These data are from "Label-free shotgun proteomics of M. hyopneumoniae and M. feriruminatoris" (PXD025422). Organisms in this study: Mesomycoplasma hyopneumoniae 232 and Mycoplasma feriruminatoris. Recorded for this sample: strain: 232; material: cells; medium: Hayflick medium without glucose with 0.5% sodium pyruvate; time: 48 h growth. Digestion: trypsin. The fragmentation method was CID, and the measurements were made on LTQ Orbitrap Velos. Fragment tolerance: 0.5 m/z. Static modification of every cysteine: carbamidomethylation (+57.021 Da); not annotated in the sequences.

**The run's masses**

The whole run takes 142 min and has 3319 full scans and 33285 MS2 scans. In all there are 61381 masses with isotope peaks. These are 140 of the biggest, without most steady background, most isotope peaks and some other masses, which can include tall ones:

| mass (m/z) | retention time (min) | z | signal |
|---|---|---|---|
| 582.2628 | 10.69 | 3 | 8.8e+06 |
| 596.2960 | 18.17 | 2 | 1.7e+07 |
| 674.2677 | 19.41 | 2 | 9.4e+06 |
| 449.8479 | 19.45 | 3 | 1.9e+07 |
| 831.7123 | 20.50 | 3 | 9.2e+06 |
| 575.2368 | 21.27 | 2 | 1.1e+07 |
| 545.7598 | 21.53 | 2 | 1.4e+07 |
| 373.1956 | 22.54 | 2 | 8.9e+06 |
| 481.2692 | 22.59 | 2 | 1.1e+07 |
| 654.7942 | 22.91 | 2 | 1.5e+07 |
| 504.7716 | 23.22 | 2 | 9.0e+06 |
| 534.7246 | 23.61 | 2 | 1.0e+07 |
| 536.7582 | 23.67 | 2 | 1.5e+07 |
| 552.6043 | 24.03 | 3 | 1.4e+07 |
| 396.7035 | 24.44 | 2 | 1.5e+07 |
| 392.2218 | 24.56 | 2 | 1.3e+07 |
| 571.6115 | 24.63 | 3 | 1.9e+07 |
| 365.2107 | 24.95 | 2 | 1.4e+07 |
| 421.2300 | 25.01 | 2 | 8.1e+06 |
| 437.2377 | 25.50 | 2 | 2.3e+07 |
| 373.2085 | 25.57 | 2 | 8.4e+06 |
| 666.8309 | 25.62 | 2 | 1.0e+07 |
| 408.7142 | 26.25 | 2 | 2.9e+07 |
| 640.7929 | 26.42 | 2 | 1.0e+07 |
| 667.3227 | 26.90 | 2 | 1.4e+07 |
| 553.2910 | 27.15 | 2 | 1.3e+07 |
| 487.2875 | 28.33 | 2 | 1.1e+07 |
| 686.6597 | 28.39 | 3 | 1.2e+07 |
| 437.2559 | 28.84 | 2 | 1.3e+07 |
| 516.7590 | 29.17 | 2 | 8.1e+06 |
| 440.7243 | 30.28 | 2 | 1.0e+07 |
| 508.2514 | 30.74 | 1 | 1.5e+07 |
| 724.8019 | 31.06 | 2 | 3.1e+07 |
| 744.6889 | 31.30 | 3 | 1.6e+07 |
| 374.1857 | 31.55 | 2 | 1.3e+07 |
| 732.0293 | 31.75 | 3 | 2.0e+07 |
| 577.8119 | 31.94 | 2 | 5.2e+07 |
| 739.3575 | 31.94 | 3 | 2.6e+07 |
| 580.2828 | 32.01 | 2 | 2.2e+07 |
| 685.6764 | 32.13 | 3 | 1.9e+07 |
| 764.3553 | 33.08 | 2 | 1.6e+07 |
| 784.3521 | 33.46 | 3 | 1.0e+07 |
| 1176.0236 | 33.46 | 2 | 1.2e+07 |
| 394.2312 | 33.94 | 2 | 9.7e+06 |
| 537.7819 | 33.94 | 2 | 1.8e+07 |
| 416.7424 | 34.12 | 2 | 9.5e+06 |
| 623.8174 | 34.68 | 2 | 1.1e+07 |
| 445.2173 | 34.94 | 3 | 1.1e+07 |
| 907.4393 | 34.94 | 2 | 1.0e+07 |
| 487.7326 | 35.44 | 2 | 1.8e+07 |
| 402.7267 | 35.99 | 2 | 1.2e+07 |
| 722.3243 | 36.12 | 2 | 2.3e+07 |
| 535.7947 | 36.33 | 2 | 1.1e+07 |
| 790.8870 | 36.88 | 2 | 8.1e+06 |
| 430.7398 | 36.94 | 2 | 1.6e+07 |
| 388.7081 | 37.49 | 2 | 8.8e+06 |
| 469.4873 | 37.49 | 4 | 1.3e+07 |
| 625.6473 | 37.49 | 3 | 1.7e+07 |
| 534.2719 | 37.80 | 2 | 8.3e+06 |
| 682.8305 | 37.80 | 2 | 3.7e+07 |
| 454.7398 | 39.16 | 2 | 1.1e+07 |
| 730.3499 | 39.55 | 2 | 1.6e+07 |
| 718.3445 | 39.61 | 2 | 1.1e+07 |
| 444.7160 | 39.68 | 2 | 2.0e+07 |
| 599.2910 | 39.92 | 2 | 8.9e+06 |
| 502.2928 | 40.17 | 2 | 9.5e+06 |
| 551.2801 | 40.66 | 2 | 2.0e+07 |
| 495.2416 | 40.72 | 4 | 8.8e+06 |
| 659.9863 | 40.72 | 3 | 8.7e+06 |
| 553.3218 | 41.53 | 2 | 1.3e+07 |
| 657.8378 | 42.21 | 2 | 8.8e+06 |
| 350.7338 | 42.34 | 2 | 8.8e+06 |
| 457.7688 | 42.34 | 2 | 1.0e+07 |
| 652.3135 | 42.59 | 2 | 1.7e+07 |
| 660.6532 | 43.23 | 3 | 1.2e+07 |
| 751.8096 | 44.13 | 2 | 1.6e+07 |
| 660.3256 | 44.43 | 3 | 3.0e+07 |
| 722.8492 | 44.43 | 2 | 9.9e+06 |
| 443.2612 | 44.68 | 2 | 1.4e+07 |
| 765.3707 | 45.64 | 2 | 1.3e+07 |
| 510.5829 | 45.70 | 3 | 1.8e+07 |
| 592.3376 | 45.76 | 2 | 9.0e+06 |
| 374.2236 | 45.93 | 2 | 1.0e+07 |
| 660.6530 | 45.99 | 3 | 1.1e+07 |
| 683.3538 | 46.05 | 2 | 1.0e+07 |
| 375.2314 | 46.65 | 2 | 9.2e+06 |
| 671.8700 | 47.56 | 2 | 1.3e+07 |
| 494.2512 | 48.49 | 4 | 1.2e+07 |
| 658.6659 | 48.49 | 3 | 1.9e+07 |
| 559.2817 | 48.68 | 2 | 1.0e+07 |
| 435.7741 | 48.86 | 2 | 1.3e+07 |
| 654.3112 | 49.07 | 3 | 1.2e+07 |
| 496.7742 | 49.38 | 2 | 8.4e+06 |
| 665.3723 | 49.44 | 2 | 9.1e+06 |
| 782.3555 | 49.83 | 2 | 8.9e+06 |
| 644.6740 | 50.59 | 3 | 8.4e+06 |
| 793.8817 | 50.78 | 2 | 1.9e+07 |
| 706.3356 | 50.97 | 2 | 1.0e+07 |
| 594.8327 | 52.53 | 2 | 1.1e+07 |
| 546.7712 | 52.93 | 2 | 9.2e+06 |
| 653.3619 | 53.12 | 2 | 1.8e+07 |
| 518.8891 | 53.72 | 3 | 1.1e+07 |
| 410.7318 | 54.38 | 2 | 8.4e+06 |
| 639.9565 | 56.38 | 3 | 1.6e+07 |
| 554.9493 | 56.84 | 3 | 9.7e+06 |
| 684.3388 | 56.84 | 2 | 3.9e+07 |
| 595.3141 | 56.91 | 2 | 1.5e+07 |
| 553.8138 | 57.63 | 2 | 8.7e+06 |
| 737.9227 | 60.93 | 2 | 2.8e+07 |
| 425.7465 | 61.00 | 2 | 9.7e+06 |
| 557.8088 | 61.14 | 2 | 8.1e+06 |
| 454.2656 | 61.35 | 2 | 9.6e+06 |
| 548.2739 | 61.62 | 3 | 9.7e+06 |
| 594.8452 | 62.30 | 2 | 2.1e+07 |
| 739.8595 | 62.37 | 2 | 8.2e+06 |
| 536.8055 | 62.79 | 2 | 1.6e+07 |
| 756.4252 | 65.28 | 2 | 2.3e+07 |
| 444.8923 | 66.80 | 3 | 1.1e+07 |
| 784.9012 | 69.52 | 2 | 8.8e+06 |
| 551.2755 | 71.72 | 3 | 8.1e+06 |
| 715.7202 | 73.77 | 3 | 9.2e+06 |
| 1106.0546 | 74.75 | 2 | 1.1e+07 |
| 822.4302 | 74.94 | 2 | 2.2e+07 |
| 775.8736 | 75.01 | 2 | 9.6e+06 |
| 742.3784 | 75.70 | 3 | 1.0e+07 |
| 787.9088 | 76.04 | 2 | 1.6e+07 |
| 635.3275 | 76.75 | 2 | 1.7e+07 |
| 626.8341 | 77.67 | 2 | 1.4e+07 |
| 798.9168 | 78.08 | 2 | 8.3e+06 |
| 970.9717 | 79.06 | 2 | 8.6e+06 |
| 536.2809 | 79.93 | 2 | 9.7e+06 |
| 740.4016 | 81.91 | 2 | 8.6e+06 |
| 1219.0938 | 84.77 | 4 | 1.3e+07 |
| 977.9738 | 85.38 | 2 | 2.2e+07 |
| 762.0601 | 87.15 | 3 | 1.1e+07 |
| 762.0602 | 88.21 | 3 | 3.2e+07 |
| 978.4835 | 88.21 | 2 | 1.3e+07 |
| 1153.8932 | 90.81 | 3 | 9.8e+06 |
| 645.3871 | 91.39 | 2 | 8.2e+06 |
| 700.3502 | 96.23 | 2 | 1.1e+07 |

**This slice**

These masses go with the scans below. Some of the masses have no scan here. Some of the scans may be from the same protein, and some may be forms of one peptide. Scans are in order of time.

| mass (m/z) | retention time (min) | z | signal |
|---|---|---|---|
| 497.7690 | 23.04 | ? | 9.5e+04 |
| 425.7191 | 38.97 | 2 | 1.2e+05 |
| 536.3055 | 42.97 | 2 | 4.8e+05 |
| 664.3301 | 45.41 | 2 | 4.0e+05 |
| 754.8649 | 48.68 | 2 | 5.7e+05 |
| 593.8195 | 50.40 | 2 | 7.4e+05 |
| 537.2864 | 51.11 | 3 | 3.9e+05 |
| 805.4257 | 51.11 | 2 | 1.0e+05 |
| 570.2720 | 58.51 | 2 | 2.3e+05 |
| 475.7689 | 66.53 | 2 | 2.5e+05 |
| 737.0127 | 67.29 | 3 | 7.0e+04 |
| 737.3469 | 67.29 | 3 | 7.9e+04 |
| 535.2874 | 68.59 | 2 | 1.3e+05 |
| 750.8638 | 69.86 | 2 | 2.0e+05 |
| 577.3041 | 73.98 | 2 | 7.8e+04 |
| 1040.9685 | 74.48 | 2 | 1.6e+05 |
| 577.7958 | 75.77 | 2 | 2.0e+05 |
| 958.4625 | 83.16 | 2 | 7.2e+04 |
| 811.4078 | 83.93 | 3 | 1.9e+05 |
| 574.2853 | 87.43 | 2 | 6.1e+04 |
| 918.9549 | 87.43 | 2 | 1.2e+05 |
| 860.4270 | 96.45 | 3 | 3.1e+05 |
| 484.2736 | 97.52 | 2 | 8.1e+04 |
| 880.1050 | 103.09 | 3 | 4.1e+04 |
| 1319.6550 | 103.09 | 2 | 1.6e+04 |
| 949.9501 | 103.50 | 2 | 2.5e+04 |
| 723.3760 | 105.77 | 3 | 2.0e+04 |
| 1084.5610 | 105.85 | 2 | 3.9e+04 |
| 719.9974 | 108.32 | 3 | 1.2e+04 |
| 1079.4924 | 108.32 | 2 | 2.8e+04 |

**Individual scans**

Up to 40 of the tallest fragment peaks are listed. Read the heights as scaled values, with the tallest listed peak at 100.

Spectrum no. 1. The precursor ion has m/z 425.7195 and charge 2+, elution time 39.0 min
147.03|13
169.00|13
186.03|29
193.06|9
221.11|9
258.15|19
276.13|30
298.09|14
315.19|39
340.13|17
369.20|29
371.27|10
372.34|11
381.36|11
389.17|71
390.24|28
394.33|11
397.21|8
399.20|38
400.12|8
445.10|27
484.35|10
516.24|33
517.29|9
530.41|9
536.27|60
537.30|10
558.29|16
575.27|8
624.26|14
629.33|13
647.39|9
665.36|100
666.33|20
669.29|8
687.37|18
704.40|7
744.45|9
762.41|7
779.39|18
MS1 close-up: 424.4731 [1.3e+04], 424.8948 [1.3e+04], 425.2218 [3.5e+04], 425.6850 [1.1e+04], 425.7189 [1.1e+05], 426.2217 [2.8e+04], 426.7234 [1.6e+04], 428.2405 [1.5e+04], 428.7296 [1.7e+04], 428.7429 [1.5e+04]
First choice: ANEFLEK
Match probability: 95%
Source protein: Ribose ABC transporter (rbsC, Q601Q5, Mesomycoplasma hyopneumoniae)
Ion assignments:
| m/z | ion |
|---|---|
| 147.03 | y1 |
| 169.00 | b2-NH3 |
| 186.03 | b2 |
| 258.15 | y2-H2O |
| 276.13 | y2 |
| 298.09 | b3-NH3 |
| 315.19 | b3 |
| 389.17 | y3 |
| 445.10 | b4-NH3 |
| 536.27 | y4 |
| 537.30 | y4 13C |
| 558.29 | b5-NH3 |
| 575.27 | b5 |
| 665.36 | y5 |
| 666.33 | y5 13C |
| 704.40 | b6 |
| 762.41 | y6-NH3 |
| 779.39 | y6 |

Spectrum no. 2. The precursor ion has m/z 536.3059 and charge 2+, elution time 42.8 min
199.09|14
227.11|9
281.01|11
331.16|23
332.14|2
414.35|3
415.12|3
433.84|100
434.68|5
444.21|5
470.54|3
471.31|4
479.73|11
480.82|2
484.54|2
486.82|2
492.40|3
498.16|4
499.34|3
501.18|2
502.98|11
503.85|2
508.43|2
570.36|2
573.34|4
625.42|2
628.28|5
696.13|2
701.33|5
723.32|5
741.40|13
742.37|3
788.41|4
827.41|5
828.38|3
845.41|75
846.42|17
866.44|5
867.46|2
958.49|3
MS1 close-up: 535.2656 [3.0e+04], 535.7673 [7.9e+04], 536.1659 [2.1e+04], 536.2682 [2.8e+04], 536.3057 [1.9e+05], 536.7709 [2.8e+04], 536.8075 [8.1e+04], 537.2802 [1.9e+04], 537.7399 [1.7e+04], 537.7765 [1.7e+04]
First choice: IIGSQEIPSK
Match probability: 99%
Source protein: PDxFFG protein (mhp165, Q601N7, Mesomycoplasma hyopneumoniae)
Ion assignments:
| m/z | ion |
|---|---|
| 199.09 | a2 |
| 227.11 | b2 |
| 331.16 | y3 |
| 444.21 | y4 |
| 479.73 | y9^2 |
| 573.34 | y5 |
| 628.28 | b6 |
| 701.33 | y6 |
| 723.32 | b7-H2O |
| 741.40 | b7 |
| 742.37 | b7 13C |
| 788.41 | y7 |
| 827.41 | y8-H2O |
| 845.41 | y8 |
| 846.42 | y8 13C |
| 958.49 | y9 |

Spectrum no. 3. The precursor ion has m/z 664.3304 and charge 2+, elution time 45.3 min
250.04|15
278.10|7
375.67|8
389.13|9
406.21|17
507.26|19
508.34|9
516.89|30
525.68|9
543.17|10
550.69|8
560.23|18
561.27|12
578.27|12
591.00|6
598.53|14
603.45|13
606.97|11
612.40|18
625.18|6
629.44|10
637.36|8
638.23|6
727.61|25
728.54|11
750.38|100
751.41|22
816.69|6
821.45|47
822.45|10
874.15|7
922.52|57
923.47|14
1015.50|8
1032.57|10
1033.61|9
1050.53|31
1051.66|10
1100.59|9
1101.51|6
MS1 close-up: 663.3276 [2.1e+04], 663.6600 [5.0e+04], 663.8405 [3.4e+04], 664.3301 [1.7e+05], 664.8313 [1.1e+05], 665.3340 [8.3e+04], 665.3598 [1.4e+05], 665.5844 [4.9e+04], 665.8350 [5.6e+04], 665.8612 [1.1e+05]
First choice: NYQTAPTYIEK
Match probability: 99%
Source protein: PDxFFG protein (mhp165, Q601N7, Mesomycoplasma hyopneumoniae)
Ion assignments:
| m/z | ion |
|---|---|
| 250.04 | a2 |
| 278.10 | b2 |
| 375.67 | y6^2 |
| 389.13 | b3-NH3 |
| 406.21 | b3 |
| 507.26 | b4 |
| 516.89 | y9-H2O^2 |
| 560.23 | b5-H2O |
| 578.27 | b5 |
| 750.38 | y6 |
| 751.41 | y6 13C |
| 821.45 | y7 |
| 822.45 | y7 13C |
| 922.52 | y8 |
| 923.47 | y8 13C |
| 1032.57 | y9-H2O |
| 1050.53 | y9 |
| 1051.66 | y9 13C |

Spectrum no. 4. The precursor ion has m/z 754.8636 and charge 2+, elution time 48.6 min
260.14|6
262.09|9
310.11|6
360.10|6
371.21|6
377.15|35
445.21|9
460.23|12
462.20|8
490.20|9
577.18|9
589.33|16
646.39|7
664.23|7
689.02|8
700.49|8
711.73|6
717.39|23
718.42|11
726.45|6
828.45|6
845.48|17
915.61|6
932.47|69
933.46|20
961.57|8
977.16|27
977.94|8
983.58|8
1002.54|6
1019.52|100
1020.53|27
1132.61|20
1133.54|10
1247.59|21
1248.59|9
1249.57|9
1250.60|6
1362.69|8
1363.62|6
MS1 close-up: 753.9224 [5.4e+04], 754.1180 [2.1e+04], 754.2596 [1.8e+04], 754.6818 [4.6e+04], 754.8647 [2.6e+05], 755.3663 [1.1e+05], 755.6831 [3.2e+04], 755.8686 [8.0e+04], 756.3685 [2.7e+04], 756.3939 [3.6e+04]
First choice: FNDLSSQQEAEIK
Match probability: 99%
Source protein: PDxFFG protein (mhp165, Q601N7, Mesomycoplasma hyopneumoniae)
Ion assignments:
| m/z | ion |
|---|---|
| 260.14 | y2 |
| 262.09 | b2 |
| 360.10 | b3-NH3 |
| 371.21 | y3-H2O |
| 377.15 | b3 |
| 460.23 | y4 |
| 462.20 | a4 |
| 490.20 | b4 |
| 577.18 | b5 |
| 589.33 | y5 |
| 646.39 | b6-H2O |
| 664.23 | b6 |
| 700.49 | y6-NH3 |
| 717.39 | y6 |
| 718.42 | y6 13C |
| 828.45 | y7-NH3 |
| 845.48 | y7 |
| 932.47 | y8 |
| 933.46 | y8 13C |
| 1002.54 | y9-NH3 |
| 1019.52 | y9 |
| 1020.53 | y9 13C |
| 1132.61 | y10 |
| 1133.54 | y10 13C |
| 1247.59 | y11 |
| 1248.59 | y11 13C |
| 1249.57 | b11 |
| 1250.60 | b11 13C |
| 1362.69 | b12 |
| 1363.62 | b12 13C |

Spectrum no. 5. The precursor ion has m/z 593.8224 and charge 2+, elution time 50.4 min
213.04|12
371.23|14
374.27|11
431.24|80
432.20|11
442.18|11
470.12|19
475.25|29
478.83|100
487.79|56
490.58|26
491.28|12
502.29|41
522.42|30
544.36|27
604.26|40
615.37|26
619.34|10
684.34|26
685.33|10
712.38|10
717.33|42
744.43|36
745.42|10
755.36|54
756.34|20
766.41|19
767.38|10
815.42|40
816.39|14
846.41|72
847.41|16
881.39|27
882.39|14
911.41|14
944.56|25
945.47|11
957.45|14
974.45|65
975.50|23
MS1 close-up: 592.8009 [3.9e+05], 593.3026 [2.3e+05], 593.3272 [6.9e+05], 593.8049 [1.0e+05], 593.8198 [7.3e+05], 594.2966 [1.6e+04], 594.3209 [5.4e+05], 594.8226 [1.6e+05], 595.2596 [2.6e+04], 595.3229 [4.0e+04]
First choice: VLQEIENVDK
Match probability: 99%
Source protein: PDxFFG protein (mhp165, Q601N7, Mesomycoplasma hyopneumoniae)
Ion assignments:
| m/z | ion |
|---|---|
| 213.04 | b2 |
| 442.18 | a4 |
| 470.12 | b4 |
| 475.25 | y4 |
| 487.79 | y8^2 |
| 544.36 | y9^2 |
| 604.26 | y5 |
| 684.34 | a6 |
| 712.38 | b6 |
| 717.33 | y6 |
| 846.41 | y7 |
| 847.41 | y7 13C |
| 957.45 | y8-NH3 |
| 974.45 | y8 |
| 975.50 | y8 13C |

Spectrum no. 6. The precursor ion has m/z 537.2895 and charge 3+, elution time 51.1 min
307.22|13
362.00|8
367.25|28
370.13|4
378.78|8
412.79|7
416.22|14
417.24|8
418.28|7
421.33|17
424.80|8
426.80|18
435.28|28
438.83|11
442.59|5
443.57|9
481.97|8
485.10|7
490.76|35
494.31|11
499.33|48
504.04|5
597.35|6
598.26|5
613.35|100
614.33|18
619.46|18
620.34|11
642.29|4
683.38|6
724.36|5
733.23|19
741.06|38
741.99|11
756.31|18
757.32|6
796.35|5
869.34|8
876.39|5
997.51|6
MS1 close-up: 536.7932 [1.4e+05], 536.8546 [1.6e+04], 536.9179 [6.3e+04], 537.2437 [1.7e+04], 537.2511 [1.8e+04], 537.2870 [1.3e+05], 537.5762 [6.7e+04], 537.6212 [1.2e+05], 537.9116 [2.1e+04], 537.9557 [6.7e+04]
First choice: NYHNLNIQPVVGNK
Match probability: 90%
Source protein: PDxFFG protein (mhp165, Q601N7, Mesomycoplasma hyopneumoniae)
Ion assignments:
| m/z | ion |
|---|---|
| 307.22 | y6^2 |
| 378.78 | b6^2 |
| 417.24 | y4 |
| 435.28 | b7^2 |
| 499.33 | b8^2 |
| 597.35 | b10^2 |
| 613.35 | y6 |
| 614.33 | y6 13C |
| 642.29 | b5 |
| 756.31 | b6 |
| 757.32 | b6 13C |
| 869.34 | b7 |
| 997.51 | b8 |

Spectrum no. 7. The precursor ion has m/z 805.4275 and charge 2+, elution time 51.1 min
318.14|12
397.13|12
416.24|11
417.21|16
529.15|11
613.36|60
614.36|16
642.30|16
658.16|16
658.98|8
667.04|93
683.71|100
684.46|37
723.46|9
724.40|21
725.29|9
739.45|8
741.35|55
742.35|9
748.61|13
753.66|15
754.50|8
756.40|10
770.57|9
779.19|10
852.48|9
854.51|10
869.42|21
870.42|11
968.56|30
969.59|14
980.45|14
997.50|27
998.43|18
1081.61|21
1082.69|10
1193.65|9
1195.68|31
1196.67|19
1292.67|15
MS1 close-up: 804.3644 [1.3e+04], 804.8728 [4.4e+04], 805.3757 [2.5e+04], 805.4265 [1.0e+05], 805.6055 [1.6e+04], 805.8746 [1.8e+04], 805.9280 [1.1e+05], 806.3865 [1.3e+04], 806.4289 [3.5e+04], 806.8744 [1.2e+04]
Same neutral mass as scan 6, at another charge and at about the same time. Recurring here: scan 6's b5, b6, b7, b8, y4 and y6.
First choice: NYHNLNIQPVVGNK
Match probability: 99%
Source protein: PDxFFG protein (mhp165, Q601N7, Mesomycoplasma hyopneumoniae)
Ion assignments:
| m/z | ion |
|---|---|
| 318.14 | y3 |
| 397.13 | b3-H2O |
| 417.21 | y4 |
| 529.15 | b4 |
| 613.36 | y6 |
| 614.36 | y6 13C |
| 642.30 | b5 |
| 667.04 | y12^2 |
| 724.40 | y7-NH3 |
| 725.29 | y7-NH3 13C |
| 741.35 | y7 |
| 742.35 | y7 13C |
| 748.61 | y13^2 |
| 756.40 | b6 |
| 852.48 | b7-NH3 |
| 854.51 | y8 |
| 869.42 | b7 |
| 870.42 | b7 13C |
| 968.56 | y9 |
| 969.59 | y9 13C |
| 980.45 | b8-NH3 |
| 997.50 | b8 |
| 998.43 | b8 13C |
| 1081.61 | y10 |
| 1082.69 | y10 13C |
| 1193.65 | b10 |
| 1195.68 | y11 |
| 1196.67 | y11 13C |
| 1292.67 | b11 |

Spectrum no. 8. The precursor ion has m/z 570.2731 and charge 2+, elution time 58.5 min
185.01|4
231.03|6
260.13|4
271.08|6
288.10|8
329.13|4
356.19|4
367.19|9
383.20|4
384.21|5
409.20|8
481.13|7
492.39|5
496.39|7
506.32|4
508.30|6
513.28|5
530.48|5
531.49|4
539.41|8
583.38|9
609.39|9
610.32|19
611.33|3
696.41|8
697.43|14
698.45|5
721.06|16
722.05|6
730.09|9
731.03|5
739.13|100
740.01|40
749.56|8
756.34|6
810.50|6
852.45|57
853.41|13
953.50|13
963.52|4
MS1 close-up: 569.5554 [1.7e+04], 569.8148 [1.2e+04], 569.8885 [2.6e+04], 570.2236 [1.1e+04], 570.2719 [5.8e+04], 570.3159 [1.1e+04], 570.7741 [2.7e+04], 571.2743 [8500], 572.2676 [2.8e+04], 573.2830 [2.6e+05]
First choice: WTLENEGYK
Match probability: 99%
Source protein: PDxFFG protein (mhp165, Q601N7, Mesomycoplasma hyopneumoniae)
Ion assignments:
| m/z | ion |
|---|---|
| 260.13 | a2 |
| 288.10 | b2 |
| 367.19 | y3 |
| 383.20 | b3-H2O |
| 384.21 | b3-NH3 |
| 496.39 | y4 |
| 513.28 | b4-NH3 |
| 610.32 | y5 |
| 611.33 | y5 13C |
| 739.13 | y6 |
| 740.01 | y6 13C |
| 756.34 | b6-NH3 |
| 852.45 | y7 |
| 853.41 | y7 13C |
| 953.50 | y8 |

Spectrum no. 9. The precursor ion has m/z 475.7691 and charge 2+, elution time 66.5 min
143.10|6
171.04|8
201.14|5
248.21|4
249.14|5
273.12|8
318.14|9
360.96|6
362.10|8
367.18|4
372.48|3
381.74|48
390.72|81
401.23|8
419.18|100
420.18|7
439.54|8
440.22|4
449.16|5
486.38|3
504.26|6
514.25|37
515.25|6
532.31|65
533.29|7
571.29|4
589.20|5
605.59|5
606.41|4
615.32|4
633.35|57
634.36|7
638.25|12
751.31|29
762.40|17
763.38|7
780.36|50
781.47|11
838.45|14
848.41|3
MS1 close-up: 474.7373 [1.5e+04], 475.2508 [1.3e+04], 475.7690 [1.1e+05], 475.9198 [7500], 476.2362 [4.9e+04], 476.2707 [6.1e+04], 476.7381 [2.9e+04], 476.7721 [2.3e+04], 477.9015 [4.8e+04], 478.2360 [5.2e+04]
First choice: GLFTLGNTK
Match probability: 99%
Source protein: PDxFFG protein (mhp165, Q601N7, Mesomycoplasma hyopneumoniae)
Ion assignments:
| m/z | ion |
|---|---|
| 143.10 | a2 |
| 171.04 | b2 |
| 248.21 | y2 |
| 318.14 | b3 |
| 362.10 | y3 |
| 381.74 | y7-H2O^2 |
| 390.72 | y7^2 |
| 419.18 | y4 |
| 420.18 | y4 13C |
| 504.26 | a5 |
| 514.25 | b5-H2O |
| 532.31 | y5 |
| 533.29 | y5 13C |
| 571.29 | b6-H2O |
| 589.20 | b6 |
| 615.32 | y6-H2O |
| 633.35 | y6 |
| 634.36 | y6 13C |
| 762.40 | y7-H2O |
| 780.36 | y7 |
| 781.47 | y7 13C |

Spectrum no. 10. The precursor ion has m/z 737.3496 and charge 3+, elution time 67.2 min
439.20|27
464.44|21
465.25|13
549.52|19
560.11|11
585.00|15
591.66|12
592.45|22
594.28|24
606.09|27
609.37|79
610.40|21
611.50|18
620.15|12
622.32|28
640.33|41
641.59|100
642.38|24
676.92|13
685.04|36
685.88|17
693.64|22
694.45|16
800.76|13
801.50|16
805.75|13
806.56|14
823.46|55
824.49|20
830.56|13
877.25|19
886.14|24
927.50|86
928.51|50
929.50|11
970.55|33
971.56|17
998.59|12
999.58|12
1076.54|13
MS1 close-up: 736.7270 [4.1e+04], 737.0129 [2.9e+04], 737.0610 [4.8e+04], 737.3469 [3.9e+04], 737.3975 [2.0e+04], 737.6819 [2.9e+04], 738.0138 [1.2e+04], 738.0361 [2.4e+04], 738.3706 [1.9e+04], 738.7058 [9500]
First choice: KMTEANTGNEYFVDGIYTR selected as M+1
Match probability: 90%
Source protein: PDxFFG protein (mhp165, Q601N7, Mesomycoplasma hyopneumoniae)
Ion assignments:
| m/z | ion |
|---|---|
| 439.20 | y3 |
| 609.37 | y5 |
| 610.40 | y5 13C |
| 620.15 | b11^2 |
| 685.04 | b12-H2O^2 |
| 800.76 | b14^2 |
| 823.46 | y7 |
| 824.49 | y7 13C |
| 886.14 | b16^2 |
| 970.55 | y8 |
| 971.56 | y8 13C |
| 1076.54 | b10 |

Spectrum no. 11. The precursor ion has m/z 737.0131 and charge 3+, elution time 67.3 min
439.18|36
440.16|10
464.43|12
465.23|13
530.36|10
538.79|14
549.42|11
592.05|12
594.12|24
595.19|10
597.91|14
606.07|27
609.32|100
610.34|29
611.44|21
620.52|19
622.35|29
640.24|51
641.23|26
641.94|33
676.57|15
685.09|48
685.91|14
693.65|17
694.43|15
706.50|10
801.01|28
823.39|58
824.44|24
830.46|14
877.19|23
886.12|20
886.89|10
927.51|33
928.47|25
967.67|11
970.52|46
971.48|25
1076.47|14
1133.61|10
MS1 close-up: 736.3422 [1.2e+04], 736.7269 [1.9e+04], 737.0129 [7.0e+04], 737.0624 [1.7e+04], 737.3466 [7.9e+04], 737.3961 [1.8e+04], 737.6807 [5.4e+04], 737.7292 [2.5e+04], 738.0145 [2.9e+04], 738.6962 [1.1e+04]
First choice: KMTEANTGNEYFVDGIYTR
Match probability: 90%
Source protein: PDxFFG protein (mhp165, Q601N7, Mesomycoplasma hyopneumoniae)
Ion assignments:
| m/z | ion |
|---|---|
| 439.18 | y3 |
| 440.16 | y3 13C |
| 465.23 | b9-H2O^2 |
| 538.79 | b10^2 |
| 609.32 | y5 |
| 610.34 | y5 13C |
| 620.52 | b11^2 |
| 693.65 | b12^2 |
| 801.01 | b14^2 |
| 823.39 | y7 |
| 824.44 | y7 13C |
| 886.12 | b16^2 |
| 967.67 | b17^2 |
| 970.52 | y8 |
| 971.48 | y8 13C |
| 1076.47 | b10 |
| 1133.61 | y9 |

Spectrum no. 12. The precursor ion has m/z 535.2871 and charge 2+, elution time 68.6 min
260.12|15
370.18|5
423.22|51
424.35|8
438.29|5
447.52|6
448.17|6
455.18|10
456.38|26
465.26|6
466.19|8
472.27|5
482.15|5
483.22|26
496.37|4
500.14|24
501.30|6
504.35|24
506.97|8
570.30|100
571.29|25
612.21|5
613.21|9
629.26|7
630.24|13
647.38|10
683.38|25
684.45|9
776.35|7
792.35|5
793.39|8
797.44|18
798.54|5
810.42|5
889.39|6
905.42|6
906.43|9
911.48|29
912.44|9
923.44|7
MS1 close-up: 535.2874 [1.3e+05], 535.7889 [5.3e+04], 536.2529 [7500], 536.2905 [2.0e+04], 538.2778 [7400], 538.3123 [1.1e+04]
First choice: GTNNIFYLK
Match probability: 99%
Source protein: PDxFFG protein (mhp165, Q601N7, Mesomycoplasma hyopneumoniae)
Ion assignments:
| m/z | ion |
|---|---|
| 260.12 | y2 |
| 370.18 | b4-NH3 |
| 423.22 | y3 |
| 424.35 | y3 13C |
| 456.38 | y7^2 |
| 472.27 | a5 |
| 482.15 | b5-H2O |
| 483.22 | b5-NH3 |
| 500.14 | b5 |
| 501.30 | b5 13C |
| 506.97 | y8^2 |
| 570.30 | y4 |
| 571.29 | y4 13C |
| 629.26 | b6-H2O |
| 630.24 | b6-NH3 |
| 647.38 | b6 |
| 683.38 | y5 |
| 684.45 | y5 13C |
| 792.35 | b7-H2O |
| 793.39 | b7-NH3 |
| 797.44 | y6 |
| 798.54 | y6 13C |
| 810.42 | b7 |
| 905.42 | b8-H2O |
| 906.43 | b8-NH3 |
| 911.48 | y7 |
| 912.44 | y7 13C |
| 923.44 | b8 |

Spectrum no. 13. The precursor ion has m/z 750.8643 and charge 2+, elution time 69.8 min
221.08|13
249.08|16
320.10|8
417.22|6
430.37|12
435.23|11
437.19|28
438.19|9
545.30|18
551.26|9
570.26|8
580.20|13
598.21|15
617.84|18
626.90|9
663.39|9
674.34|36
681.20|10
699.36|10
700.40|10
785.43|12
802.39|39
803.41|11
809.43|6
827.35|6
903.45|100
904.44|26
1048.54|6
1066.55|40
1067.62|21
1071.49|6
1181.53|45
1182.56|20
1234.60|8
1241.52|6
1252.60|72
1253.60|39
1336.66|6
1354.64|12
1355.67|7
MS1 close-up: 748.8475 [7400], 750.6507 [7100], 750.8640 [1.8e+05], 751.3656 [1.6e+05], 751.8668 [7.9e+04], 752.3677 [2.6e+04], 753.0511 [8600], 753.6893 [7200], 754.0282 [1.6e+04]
First choice: TFADYTQEDGLIK
Match probability: 99%
Source protein: PDxFFG protein (mhp165, Q601N7, Mesomycoplasma hyopneumoniae)
Ion assignments:
| m/z | ion |
|---|---|
| 221.08 | a2 |
| 249.08 | b2 |
| 320.10 | b3 |
| 417.22 | b4-H2O |
| 430.37 | y4 |
| 435.23 | b4 |
| 545.30 | y5 |
| 570.26 | a5 |
| 580.20 | b5-H2O |
| 598.21 | b5 |
| 617.84 | y11-H2O^2 |
| 626.90 | y11^2 |
| 674.34 | y6 |
| 681.20 | b6-H2O |
| 699.36 | b6 |
| 785.43 | y7-NH3 |
| 802.39 | y7 |
| 803.41 | y7 13C |
| 809.43 | b7-H2O |
| 827.35 | b7 |
| 903.45 | y8 |
| 904.44 | y8 13C |
| 1048.54 | y9-H2O |
| 1066.55 | y9 |
| 1067.62 | y9 13C |
| 1071.49 | b9 |
| 1181.53 | y10 |
| 1182.56 | y10 13C |
| 1234.60 | y11-H2O |
| 1241.52 | b11 |
| 1252.60 | y11 |
| 1253.60 | y11 13C |
| 1336.66 | b12-H2O |
| 1354.64 | b12 |
| 1355.67 | b12 13C |

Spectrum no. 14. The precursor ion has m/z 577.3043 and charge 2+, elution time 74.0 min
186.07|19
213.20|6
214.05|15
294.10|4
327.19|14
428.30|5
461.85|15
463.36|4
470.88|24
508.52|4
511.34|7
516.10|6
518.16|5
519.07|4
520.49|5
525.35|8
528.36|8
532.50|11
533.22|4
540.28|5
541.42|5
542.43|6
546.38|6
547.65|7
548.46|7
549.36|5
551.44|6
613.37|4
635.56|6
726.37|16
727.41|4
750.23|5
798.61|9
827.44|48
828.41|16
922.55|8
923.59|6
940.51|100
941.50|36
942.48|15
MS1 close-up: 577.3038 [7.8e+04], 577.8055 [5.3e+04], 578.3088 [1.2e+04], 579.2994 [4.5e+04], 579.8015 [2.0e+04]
First choice: NVLTNNGFFK
Match probability: 99%
Source protein: PDxFFG protein (mhp165, Q601N7, Mesomycoplasma hyopneumoniae)
Ion assignments:
| m/z | ion |
|---|---|
| 186.07 | a2 |
| 214.05 | b2 |
| 294.10 | y2 |
| 327.19 | b3 |
| 428.30 | b4 |
| 461.85 | y8-H2O^2 |
| 470.88 | y8^2 |
| 511.34 | y9-H2O^2 |
| 520.49 | y9^2 |
| 525.35 | b5-NH3 |
| 542.43 | b5 |
| 726.37 | y6 |
| 727.41 | y6 13C |
| 827.44 | y7 |
| 828.41 | y7 13C |
| 922.55 | y8-H2O |
| 923.59 | y8-H2O 13C |
| 940.51 | y8 |
| 941.50 | y8 13C |

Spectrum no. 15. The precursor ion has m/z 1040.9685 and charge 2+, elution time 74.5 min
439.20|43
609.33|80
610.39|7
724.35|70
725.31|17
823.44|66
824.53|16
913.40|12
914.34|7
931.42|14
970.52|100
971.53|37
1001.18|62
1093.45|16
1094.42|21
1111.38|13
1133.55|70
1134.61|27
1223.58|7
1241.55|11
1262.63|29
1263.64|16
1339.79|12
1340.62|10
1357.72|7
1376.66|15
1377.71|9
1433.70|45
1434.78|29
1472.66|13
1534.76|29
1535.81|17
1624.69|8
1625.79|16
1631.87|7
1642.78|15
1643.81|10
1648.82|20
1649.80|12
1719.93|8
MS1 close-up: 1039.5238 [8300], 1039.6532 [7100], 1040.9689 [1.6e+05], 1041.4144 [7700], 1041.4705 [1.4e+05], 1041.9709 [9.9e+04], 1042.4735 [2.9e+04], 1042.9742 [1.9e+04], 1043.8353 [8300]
Against scan 11, the neutral mass is about 128.10 Da lighter. The peaks in common include scan 11's y3, y5, y7, y8 and y9.
First choice: MTEANTGNEYFVDGIYTR
Match probability: 99%
Source protein: PDxFFG protein (mhp165, Q601N7, Mesomycoplasma hyopneumoniae)
Ion assignments:
| m/z | ion |
|---|---|
| 439.20 | y3 |
| 609.33 | y5 |
| 610.39 | y5 13C |
| 724.35 | y6 |
| 725.31 | y6 13C |
| 823.44 | y7 |
| 824.53 | y7 13C |
| 931.42 | b9-NH3 |
| 970.52 | y8 |
| 971.53 | y8 13C |
| 1093.45 | b10-H2O |
| 1094.42 | b10-NH3 |
| 1111.38 | b10 |
| 1133.55 | y9 |
| 1134.61 | y9 13C |
| 1241.55 | b11-NH3 |
| 1262.63 | y10 |
| 1263.64 | y10 13C |
| 1357.72 | b12 |
| 1376.66 | y11 |
| 1377.71 | y11 13C |
| 1433.70 | y12 |
| 1434.78 | y12 13C |
| 1472.66 | b13 |
| 1534.76 | y13 |
| 1535.81 | y13 13C |
| 1624.69 | b15-H2O |
| 1625.79 | b15-NH3 |
| 1631.87 | y14-NH3 |
| 1642.78 | b15 |
| 1643.81 | b15 13C |
| 1648.82 | y14 |
| 1649.80 | y14 13C |
| 1719.93 | y15 |

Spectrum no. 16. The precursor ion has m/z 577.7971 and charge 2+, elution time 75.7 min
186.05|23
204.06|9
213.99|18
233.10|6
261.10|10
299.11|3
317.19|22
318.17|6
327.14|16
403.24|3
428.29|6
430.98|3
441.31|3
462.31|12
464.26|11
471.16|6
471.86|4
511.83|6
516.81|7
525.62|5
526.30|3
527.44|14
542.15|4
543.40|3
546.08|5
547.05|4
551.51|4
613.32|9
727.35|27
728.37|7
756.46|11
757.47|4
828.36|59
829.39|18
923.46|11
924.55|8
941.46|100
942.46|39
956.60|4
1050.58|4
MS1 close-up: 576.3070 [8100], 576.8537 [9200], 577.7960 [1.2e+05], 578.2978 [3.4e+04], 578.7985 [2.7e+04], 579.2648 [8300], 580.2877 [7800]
Against scan 14, the neutral mass is about 0.99 Da heavier. Shared peaks include scan 14's b2, b3, b4, b5 and y8^2.
First choice: NVLTNN(deam)GFFK
Match probability: 85%
Not ruled out: NVLTN(deam)NGFFK (confidence 10%)
The doubt is over which residue is modified.
Source protein: PDxFFG protein (mhp165, Q601N7, Mesomycoplasma hyopneumoniae)
Ion assignments, taking the likeliest candidate:
| m/z | ion |
|---|---|
| 186.05 | a2 |
| 213.99 | b2 |
| 299.11 | a3 |
| 327.14 | b3 |
| 428.29 | b4 |
| 441.31 | y3 |
| 462.31 | y8-H2O^2 |
| 471.16 | y8^2 |
| 511.83 | y9-H2O^2 |
| 542.15 | b5 |
| 613.32 | y5 |
| 727.35 | y6 |
| 728.37 | y6 13C |
| 828.36 | y7 |
| 829.39 | y7 13C |
| 923.46 | y8-H2O |
| 924.55 | y8-H2O 13C |
| 941.46 | y8 |
| 942.46 | y8 13C |

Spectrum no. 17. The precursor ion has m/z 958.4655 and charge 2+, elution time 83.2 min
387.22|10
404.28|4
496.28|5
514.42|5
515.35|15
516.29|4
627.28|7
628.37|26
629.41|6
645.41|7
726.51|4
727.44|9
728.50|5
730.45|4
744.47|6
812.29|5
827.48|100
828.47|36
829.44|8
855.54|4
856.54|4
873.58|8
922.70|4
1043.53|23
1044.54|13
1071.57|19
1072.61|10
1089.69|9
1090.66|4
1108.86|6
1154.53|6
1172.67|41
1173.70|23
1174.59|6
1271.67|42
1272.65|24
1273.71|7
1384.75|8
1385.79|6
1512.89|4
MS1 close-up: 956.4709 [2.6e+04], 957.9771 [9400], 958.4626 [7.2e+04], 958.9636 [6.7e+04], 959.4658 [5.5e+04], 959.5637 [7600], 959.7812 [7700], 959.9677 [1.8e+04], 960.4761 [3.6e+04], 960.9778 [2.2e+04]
First choice: QFQQIVETDPSFFSSR
Match probability: 99%
Source protein: Ribose ABC transporter (rbsC, Q601Q5, Mesomycoplasma hyopneumoniae)
Ion assignments:
| m/z | ion |
|---|---|
| 387.22 | b3-NH3 |
| 404.28 | b3 |
| 496.28 | y4 |
| 514.42 | b4-H2O |
| 515.35 | b4-NH3 |
| 516.29 | b4-NH3 13C |
| 628.37 | b5-NH3 |
| 629.41 | b5-NH3 13C |
| 645.41 | b5 |
| 726.51 | b6-H2O |
| 727.44 | b6-NH3 |
| 728.50 | b6-NH3 13C |
| 730.45 | y6 |
| 744.47 | b6 |
| 827.48 | y7 |
| 828.47 | y7 13C |
| 855.54 | b7-H2O |
| 856.54 | b7-NH3 |
| 873.58 | b7 |
| 1043.53 | y9 |
| 1044.54 | y9 13C |
| 1071.57 | b9-H2O |
| 1089.69 | b9 |
| 1090.66 | b9 13C |
| 1154.53 | y10-H2O |
| 1172.67 | y10 |
| 1173.70 | y10 13C |
| 1271.67 | y11 |
| 1272.65 | y11 13C |
| 1273.71 | b11 |
| 1384.75 | y12 |
| 1385.79 | y12 13C |
| 1512.89 | y13 |

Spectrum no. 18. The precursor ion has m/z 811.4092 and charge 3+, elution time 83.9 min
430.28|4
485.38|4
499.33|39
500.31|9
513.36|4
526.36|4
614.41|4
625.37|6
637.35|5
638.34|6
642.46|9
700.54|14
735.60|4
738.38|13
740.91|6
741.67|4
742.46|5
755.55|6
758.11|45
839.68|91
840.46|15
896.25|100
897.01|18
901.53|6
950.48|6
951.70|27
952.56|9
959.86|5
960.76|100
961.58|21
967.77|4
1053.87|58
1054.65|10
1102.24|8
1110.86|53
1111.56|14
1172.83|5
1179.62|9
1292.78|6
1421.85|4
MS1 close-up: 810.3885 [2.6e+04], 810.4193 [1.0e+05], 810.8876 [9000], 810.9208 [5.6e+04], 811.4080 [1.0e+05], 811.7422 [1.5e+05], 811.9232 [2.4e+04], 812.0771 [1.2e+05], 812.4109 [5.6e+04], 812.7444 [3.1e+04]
First choice: VLNWELYDDNLESVKDPNIR
Match probability: 99%
Source protein: PDxFFG protein (mhp165, Q601N7, Mesomycoplasma hyopneumoniae)
Ion assignments:
| m/z | ion |
|---|---|
| 485.38 | a4 |
| 499.33 | y4 |
| 500.31 | y4 13C |
| 513.36 | b4 |
| 614.41 | y5 |
| 625.37 | b5-NH3 |
| 642.46 | b5 |
| 700.54 | y12^2 |
| 738.38 | b6-NH3 |
| 740.91 | y18^3 |
| 742.46 | y6 |
| 755.55 | b6 |
| 758.11 | y13^2 |
| 839.68 | y14^2 |
| 896.25 | y15^2 |
| 951.70 | y16-H2O^2 |
| 960.76 | y16^2 |
| 967.77 | b16^2 |
| 1053.87 | y17^2 |
| 1110.86 | y18^2 |

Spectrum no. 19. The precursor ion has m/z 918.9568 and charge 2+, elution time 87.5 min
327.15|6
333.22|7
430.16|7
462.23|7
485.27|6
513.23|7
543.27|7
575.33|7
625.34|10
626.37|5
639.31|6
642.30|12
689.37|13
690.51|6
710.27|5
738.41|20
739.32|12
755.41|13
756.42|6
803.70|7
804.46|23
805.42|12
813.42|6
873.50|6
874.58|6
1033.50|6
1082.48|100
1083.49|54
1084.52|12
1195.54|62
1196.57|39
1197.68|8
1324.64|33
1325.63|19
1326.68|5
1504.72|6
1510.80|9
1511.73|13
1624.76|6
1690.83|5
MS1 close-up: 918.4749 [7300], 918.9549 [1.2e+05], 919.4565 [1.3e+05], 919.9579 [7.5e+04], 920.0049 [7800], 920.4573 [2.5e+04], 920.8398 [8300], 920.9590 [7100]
Relative to scan 18, the neutral mass is about 595.31 Da lighter. Shared peaks include that scan's b4, b5 and b6.
First choice: VLNWELYDDNLESVK
Match probability: 99%
Source protein: PDxFFG protein (mhp165, Q601N7, Mesomycoplasma hyopneumoniae)
Ion assignments:
| m/z | ion |
|---|---|
| 327.15 | b3 |
| 333.22 | y3 |
| 462.23 | y4 |
| 485.27 | a4 |
| 513.23 | b4 |
| 575.33 | y5 |
| 625.34 | b5-NH3 |
| 626.37 | b5-NH3 13C |
| 642.30 | b5 |
| 689.37 | y6 |
| 690.51 | y6 13C |
| 738.41 | b6-NH3 |
| 739.32 | b6-NH3 13C |
| 755.41 | b6 |
| 756.42 | b6 13C |
| 804.46 | y7 |
| 805.42 | y7 13C |
| 1033.50 | b8 |
| 1082.48 | y9 |
| 1083.49 | y9 13C |
| 1195.54 | y10 |
| 1196.57 | y10 13C |
| 1324.64 | y11 |
| 1325.63 | y11 13C |
| 1504.72 | b12 |
| 1510.80 | y12 |
| 1624.76 | y13 |
| 1690.83 | b14 |

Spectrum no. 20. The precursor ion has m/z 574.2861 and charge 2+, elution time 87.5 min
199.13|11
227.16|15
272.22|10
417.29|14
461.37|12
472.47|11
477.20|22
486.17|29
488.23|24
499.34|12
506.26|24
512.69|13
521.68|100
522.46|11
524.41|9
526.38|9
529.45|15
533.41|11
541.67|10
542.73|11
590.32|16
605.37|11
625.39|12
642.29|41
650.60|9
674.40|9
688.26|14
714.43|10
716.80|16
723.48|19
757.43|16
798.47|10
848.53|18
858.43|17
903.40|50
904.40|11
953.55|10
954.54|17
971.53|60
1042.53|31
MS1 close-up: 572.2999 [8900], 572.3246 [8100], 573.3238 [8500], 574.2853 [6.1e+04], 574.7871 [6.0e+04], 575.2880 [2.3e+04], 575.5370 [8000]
First choice: LLDNWDTLAS
Match probability: 99%
Ion assignments:
| m/z | ion |
|---|---|
| 199.13 | a2 |
| 227.16 | b2 |
| 272.22 | y3-H2O |
| 488.23 | y5-H2O |
| 506.26 | y5 |
| 625.39 | b5-NH3 |
| 642.29 | b5 |
| 757.43 | b6 |
| 858.43 | b7 |
| 903.40 | y8-H2O |
| 953.55 | b8-H2O |
| 954.54 | b8-NH3 |
| 971.53 | b8 |
| 1042.53 | b9 |

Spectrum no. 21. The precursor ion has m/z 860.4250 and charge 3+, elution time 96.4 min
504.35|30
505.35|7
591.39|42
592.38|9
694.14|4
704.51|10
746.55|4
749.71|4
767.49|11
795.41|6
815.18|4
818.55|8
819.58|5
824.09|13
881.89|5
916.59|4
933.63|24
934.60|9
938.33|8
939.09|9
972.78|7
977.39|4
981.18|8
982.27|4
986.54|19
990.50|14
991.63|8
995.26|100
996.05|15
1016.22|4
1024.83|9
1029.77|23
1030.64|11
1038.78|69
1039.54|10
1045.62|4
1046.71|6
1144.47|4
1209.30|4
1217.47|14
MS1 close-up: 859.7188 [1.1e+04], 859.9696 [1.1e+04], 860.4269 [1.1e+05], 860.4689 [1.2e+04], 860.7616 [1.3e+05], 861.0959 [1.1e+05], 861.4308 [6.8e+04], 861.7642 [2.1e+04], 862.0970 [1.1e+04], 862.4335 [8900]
First choice: DFVQIHYSPSTEELDNISPLFK
Match probability: 90%
Source protein: PDxFFG protein (mhp165, Q601N7, Mesomycoplasma hyopneumoniae)
Ion assignments:
| m/z | ion |
|---|---|
| 504.35 | y4 |
| 505.35 | y4 13C |
| 591.39 | y5 |
| 592.38 | y5 13C |
| 704.51 | y6 |
| 767.49 | b13^2 |
| 795.41 | y14^2 |
| 818.55 | y7 |
| 819.58 | y7 13C |
| 824.09 | b14^2 |
| 916.59 | y8-NH3 |
| 933.63 | y8 |
| 934.60 | y8 13C |
| 938.33 | b16^2 |
| 990.50 | b8 |
| 991.63 | b8 13C |
| 995.26 | b17^2 |
| 1029.77 | b18-H2O^2 |
| 1038.78 | b18^2 |
| 1045.62 | y18^2 |
| 1046.71 | y9 |
| 1217.47 | b21^2 |

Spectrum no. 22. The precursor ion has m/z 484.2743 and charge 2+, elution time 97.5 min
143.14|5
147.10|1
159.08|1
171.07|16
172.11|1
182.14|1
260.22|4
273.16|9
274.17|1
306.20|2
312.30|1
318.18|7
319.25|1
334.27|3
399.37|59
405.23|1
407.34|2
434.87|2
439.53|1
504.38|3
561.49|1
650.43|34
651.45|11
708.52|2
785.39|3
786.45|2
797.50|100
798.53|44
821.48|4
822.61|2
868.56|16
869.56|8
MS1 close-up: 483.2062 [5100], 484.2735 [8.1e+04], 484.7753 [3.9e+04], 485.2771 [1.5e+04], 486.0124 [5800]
First choice: VAFWGFLK
Match probability: 99%
Source protein: PDxFFG protein (mhp165, Q601N7, Mesomycoplasma hyopneumoniae)
Ion assignments:
| m/z | ion |
|---|---|
| 143.14 | a2 |
| 171.07 | b2 |
| 260.22 | y2 |
| 318.18 | b3 |
| 399.37 | y6^2 |
| 407.34 | y3 |
| 434.87 | y7^2 |
| 504.38 | b4 |
| 650.43 | y5 |
| 651.45 | y5 13C |
| 708.52 | b6 |
| 797.50 | y6 |
| 798.53 | y6 13C |
| 821.48 | b7 |
| 822.61 | b7 13C |
| 868.56 | y7 |
| 869.56 | y7 13C |

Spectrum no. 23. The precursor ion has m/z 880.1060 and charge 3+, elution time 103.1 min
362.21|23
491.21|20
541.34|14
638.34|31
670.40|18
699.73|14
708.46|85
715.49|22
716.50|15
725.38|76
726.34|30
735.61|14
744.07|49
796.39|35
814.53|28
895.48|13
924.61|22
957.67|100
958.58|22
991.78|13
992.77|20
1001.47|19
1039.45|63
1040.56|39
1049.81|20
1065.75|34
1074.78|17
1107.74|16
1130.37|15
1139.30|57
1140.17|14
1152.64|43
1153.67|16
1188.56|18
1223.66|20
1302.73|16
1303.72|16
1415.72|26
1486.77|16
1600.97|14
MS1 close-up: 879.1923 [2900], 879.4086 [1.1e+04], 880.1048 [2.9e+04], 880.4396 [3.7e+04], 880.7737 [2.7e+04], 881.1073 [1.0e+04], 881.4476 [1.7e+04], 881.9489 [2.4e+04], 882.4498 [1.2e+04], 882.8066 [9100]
First choice: ALENLENQYLNLALDQASFESQK
Match probability: 99%
Source protein: Ribose ABC transporter (rbsC, Q601Q5, Mesomycoplasma hyopneumoniae)
Ion assignments:
| m/z | ion |
|---|---|
| 362.21 | y3 |
| 491.21 | y4 |
| 541.34 | b5 |
| 638.34 | y5 |
| 670.40 | b6 |
| 708.46 | b12^2 |
| 725.38 | y6 |
| 726.34 | y6 13C |
| 744.07 | b13^2 |
| 796.39 | y7 |
| 895.48 | b8-NH3 |
| 924.61 | y8 |
| 957.67 | b17^2 |
| 1001.47 | b18^2 |
| 1039.45 | y9 |
| 1040.56 | y9 13C |
| 1049.81 | y18^2 |
| 1065.75 | b19-H2O^2 |
| 1074.78 | b19^2 |
| 1139.30 | b20^2 |
| 1152.64 | y10 |
| 1153.67 | y10 13C |
| 1188.56 | b10 |
| 1223.66 | y11 |
| 1302.73 | b11 |
| 1303.72 | b11 13C |
| 1415.72 | b12 |
| 1486.77 | b13 |

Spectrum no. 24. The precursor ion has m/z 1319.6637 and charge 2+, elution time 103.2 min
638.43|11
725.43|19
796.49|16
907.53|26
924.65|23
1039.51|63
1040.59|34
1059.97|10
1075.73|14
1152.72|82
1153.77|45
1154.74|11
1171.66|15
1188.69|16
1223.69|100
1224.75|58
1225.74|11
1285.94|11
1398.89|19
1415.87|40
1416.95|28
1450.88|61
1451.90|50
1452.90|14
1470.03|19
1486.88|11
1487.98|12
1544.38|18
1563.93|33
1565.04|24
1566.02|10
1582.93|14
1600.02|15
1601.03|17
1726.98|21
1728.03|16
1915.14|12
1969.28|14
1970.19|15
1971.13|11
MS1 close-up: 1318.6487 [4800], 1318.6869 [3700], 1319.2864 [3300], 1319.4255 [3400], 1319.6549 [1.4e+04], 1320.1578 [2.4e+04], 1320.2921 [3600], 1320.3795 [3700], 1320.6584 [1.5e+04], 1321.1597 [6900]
The same neutral mass as scan 23, at another charge and at about the same time. The peaks in common include scan 23's b13, y5, y6, y7, y8, y9, y10 and y11.
First choice: ALENLENQYLNLALDQASFESQK
Match probability: 90%
Source protein: Ribose ABC transporter (rbsC, Q601Q5, Mesomycoplasma hyopneumoniae)
Ion assignments:
| m/z | ion |
|---|---|
| 638.43 | y5 |
| 725.43 | y6 |
| 796.49 | y7 |
| 907.53 | y8-NH3 |
| 924.65 | y8 |
| 1039.51 | y9 |
| 1040.59 | y9 13C |
| 1075.73 | b9 |
| 1152.72 | y10 |
| 1153.77 | y10 13C |
| 1171.66 | b10-NH3 |
| 1188.69 | b10 |
| 1223.69 | y11 |
| 1224.75 | y11 13C |
| 1398.89 | b12-NH3 |
| 1415.87 | b12 |
| 1416.95 | b12 13C |
| 1450.88 | y13 |
| 1451.90 | y13 13C |
| 1486.88 | b13 |
| 1487.98 | b13 13C |
| 1563.93 | y14 |
| 1565.04 | y14 13C |
| 1582.93 | b14-NH3 |
| 1600.02 | b14 |
| 1601.03 | b14 13C |
| 1726.98 | y15 |
| 1728.03 | y15 13C |

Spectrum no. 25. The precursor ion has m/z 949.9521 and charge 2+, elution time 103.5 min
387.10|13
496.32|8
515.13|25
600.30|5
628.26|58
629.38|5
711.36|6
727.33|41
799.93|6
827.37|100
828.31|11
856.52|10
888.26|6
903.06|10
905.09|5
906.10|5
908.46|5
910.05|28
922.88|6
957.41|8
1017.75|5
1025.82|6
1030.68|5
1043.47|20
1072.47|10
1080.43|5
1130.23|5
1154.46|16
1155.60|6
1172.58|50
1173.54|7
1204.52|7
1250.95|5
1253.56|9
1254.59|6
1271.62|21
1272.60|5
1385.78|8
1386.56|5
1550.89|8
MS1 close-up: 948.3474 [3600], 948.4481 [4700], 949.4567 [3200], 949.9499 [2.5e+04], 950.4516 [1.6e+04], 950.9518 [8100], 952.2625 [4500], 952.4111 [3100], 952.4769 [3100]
Relative to scan 17, this peptide measures about 17.03 Da lighter. Recurring here: scan 17's y4, y7, y9, y10 and y11. Moved by the same mass: scan 17's b3 to 387.10, b5 to 628.26, b6 to 727.33, b7 to 856.52, b9 to 1072.47.
First choice: (pyro)-QFQQIVETDPSFFSSR
Match probability: 99%
Source protein: Ribose ABC transporter (rbsC, Q601Q5, Mesomycoplasma hyopneumoniae)
Ion assignments:
| m/z | ion |
|---|---|
| 387.10 | b3 |
| 496.32 | y4 |
| 515.13 | b4 |
| 600.30 | a5 |
| 628.26 | b5 |
| 629.38 | b5 13C |
| 727.33 | b6 |
| 827.37 | y7 |
| 828.31 | y7 13C |
| 856.52 | b7 |
| 957.41 | b8 |
| 1043.47 | y9 |
| 1072.47 | b9 |
| 1154.46 | y10-H2O |
| 1155.60 | y10-H2O 13C |
| 1172.58 | y10 |
| 1173.54 | y10 13C |
| 1253.56 | y11-H2O |
| 1271.62 | y11 |
| 1272.60 | y11 13C |
| 1550.89 | b13 |

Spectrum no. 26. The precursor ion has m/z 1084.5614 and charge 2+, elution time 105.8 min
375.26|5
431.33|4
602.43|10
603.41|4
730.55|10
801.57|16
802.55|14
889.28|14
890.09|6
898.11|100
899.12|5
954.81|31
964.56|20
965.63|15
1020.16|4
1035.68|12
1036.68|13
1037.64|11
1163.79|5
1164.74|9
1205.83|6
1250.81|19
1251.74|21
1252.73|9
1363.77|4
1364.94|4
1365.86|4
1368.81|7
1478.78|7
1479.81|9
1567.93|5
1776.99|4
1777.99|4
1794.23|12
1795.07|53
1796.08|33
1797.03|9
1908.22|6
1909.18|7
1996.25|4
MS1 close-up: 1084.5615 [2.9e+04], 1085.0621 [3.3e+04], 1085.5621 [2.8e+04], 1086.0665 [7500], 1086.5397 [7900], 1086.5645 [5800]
First choice: NFIPAFDISQAYAQNLISR
Match probability: 99%
Source protein: PDxFFG protein (mhp165, Q601N7, Mesomycoplasma hyopneumoniae)
Ion assignments:
| m/z | ion |
|---|---|
| 602.43 | y5 |
| 603.41 | y5 13C |
| 730.55 | y6 |
| 801.57 | y7 |
| 964.56 | y8 |
| 965.63 | y8 13C |
| 1035.68 | y9 |
| 1163.79 | y10 |
| 1250.81 | y11 |
| 1363.77 | y12 |
| 1364.94 | y12 13C |
| 1478.78 | y13 |
| 1794.23 | y16 or b16 |

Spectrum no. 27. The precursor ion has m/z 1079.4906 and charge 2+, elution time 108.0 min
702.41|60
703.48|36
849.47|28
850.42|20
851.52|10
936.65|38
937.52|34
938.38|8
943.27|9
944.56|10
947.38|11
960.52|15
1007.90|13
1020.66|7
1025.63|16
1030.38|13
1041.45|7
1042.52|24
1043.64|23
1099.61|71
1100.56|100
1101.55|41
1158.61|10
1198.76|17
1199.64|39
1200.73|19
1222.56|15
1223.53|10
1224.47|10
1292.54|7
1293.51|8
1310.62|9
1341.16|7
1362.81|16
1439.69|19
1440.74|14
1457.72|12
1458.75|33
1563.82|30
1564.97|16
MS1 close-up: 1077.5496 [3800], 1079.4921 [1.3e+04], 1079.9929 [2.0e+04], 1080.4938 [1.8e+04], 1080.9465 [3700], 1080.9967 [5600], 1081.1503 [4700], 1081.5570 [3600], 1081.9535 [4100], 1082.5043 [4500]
First choice: ADDFFSNYVYSFPESLTR
Match probability: 90%
Source protein: PDxFFG protein (mhp165, Q601N7, Mesomycoplasma hyopneumoniae)
Ion assignments:
| m/z | ion |
|---|---|
| 702.41 | y6 |
| 849.47 | y7 |
| 850.42 | y7 13C |
| 936.65 | y8 |
| 943.27 | b8-NH3 |
| 960.52 | b8 |
| 1041.45 | b9-H2O |
| 1042.52 | b9-NH3 |
| 1099.61 | y9 |
| 1198.76 | y10 |
| 1222.56 | b10 |
| 1223.53 | b10 13C |
| 1292.54 | b11-NH3 |
| 1439.69 | b12-NH3 |
| 1440.74 | b12-NH3 13C |
| 1457.72 | y12-H2O |
| 1458.75 | y12-NH3 |

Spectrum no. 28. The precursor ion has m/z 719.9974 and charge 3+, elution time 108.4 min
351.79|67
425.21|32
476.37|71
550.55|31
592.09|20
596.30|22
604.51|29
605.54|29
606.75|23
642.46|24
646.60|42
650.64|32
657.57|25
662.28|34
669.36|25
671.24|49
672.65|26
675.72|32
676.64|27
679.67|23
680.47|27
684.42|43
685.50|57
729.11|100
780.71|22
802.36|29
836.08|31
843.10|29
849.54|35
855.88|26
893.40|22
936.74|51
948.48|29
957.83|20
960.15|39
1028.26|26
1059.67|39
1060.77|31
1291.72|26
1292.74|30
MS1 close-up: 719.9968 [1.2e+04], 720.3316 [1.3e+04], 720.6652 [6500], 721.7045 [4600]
First choice: ADDFFSNYVYSFPESLTR
Match probability: 99%
Source protein: PDxFFG protein (mhp165, Q601N7, Mesomycoplasma hyopneumoniae)
Ion assignments:
| m/z | ion |
|---|---|
| 351.79 | y6^2 |
| 476.37 | y4 |
| 550.55 | y9^2 |
| 596.30 | b5 |
| 605.54 | y5 |
| 646.60 | b11-H2O^2 |
| 672.65 | y11-H2O^2 |
| 729.11 | b12^2 |
| 849.54 | y7 |
| 855.88 | y14^2 |
| 936.74 | y8 |
| 1059.67 | b9 |
| 1060.77 | b9 13C |
| 1291.72 | b11-H2O |

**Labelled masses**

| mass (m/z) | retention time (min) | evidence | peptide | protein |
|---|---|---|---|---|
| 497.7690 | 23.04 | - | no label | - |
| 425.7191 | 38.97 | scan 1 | ANEFLEK | rbsC |
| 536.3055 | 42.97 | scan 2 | IIGSQEIPSK | mhp165 |
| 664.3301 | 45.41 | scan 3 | NYQTAPTYIEK | mhp165 |
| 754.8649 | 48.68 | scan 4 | FNDLSSQQEAEIK | mhp165 |
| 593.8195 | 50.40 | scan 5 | VLQEIENVDK | mhp165 |
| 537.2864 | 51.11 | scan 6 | NYHNLNIQPVVGNK | mhp165 |
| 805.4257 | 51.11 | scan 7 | NYHNLNIQPVVGNK | mhp165 |
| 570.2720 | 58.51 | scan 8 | WTLENEGYK | mhp165 |
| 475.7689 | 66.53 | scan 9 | GLFTLGNTK | mhp165 |
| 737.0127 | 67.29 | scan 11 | KMTEANTGNEYFVDGIYTR | mhp165 |
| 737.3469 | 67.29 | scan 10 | KMTEANTGNEYFVDGIYTR selected as M+1 | mhp165 |
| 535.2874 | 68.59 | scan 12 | GTNNIFYLK | mhp165 |
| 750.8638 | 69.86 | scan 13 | TFADYTQEDGLIK | mhp165 |
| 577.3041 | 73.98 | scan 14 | NVLTNNGFFK | mhp165 |
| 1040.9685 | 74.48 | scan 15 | MTEANTGNEYFVDGIYTR | mhp165 |
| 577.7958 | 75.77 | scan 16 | NVLTNN(deam)GFFK (site uncertain) | mhp165 |
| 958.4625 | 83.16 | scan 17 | QFQQIVETDPSFFSSR | rbsC |
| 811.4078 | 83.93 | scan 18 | VLNWELYDDNLESVKDPNIR | mhp165 |
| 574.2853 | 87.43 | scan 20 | LLDNWDTLAS | - |
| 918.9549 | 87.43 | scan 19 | VLNWELYDDNLESVK | mhp165 |
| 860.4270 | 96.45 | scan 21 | DFVQIHYSPSTEELDNISPLFK | mhp165 |
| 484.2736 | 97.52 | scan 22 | VAFWGFLK | mhp165 |
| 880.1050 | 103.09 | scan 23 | ALENLENQYLNLALDQASFESQK | rbsC |
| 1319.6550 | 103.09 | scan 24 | ALENLENQYLNLALDQASFESQK | rbsC |
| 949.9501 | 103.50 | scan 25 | (pyro)-QFQQIVETDPSFFSSR | rbsC |
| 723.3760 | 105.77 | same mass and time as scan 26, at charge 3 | NFIPAFDISQAYAQNLISR | mhp165 |
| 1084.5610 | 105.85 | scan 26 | NFIPAFDISQAYAQNLISR | mhp165 |
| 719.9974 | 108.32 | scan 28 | ADDFFSNYVYSFPESLTR | mhp165 |
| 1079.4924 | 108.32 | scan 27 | ADDFFSNYVYSFPESLTR | mhp165 |

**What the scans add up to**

- Scans 1, 17, 23, 24 and 25: 3 peptides of Ribose ABC transporter (rbsC, Q601Q5, Mesomycoplasma hyopneumoniae). These scans cover residues 86-108, 133-139 and 176-191 of its 604 residues.
- Scans 2, 3, 4, 5, 6, 7, 8, 9, 10, 11, 12, 13, 14, 15, 16, 18, 19, 21, 22, 26, 27 and 28: 18 peptides of PDxFFG protein (mhp165, Q601N7, Mesomycoplasma hyopneumoniae). These scans cover residues 1568-1580, 1606-1664, 1669-1687, 1728-1740, 1742-1751, 1756-1765, 1804-1817, 1827-1836, 1843-1862, 1905-1912, 1941-1949, 1958-1966, 2007-2015 and 2023-2033 of its 2047 residues.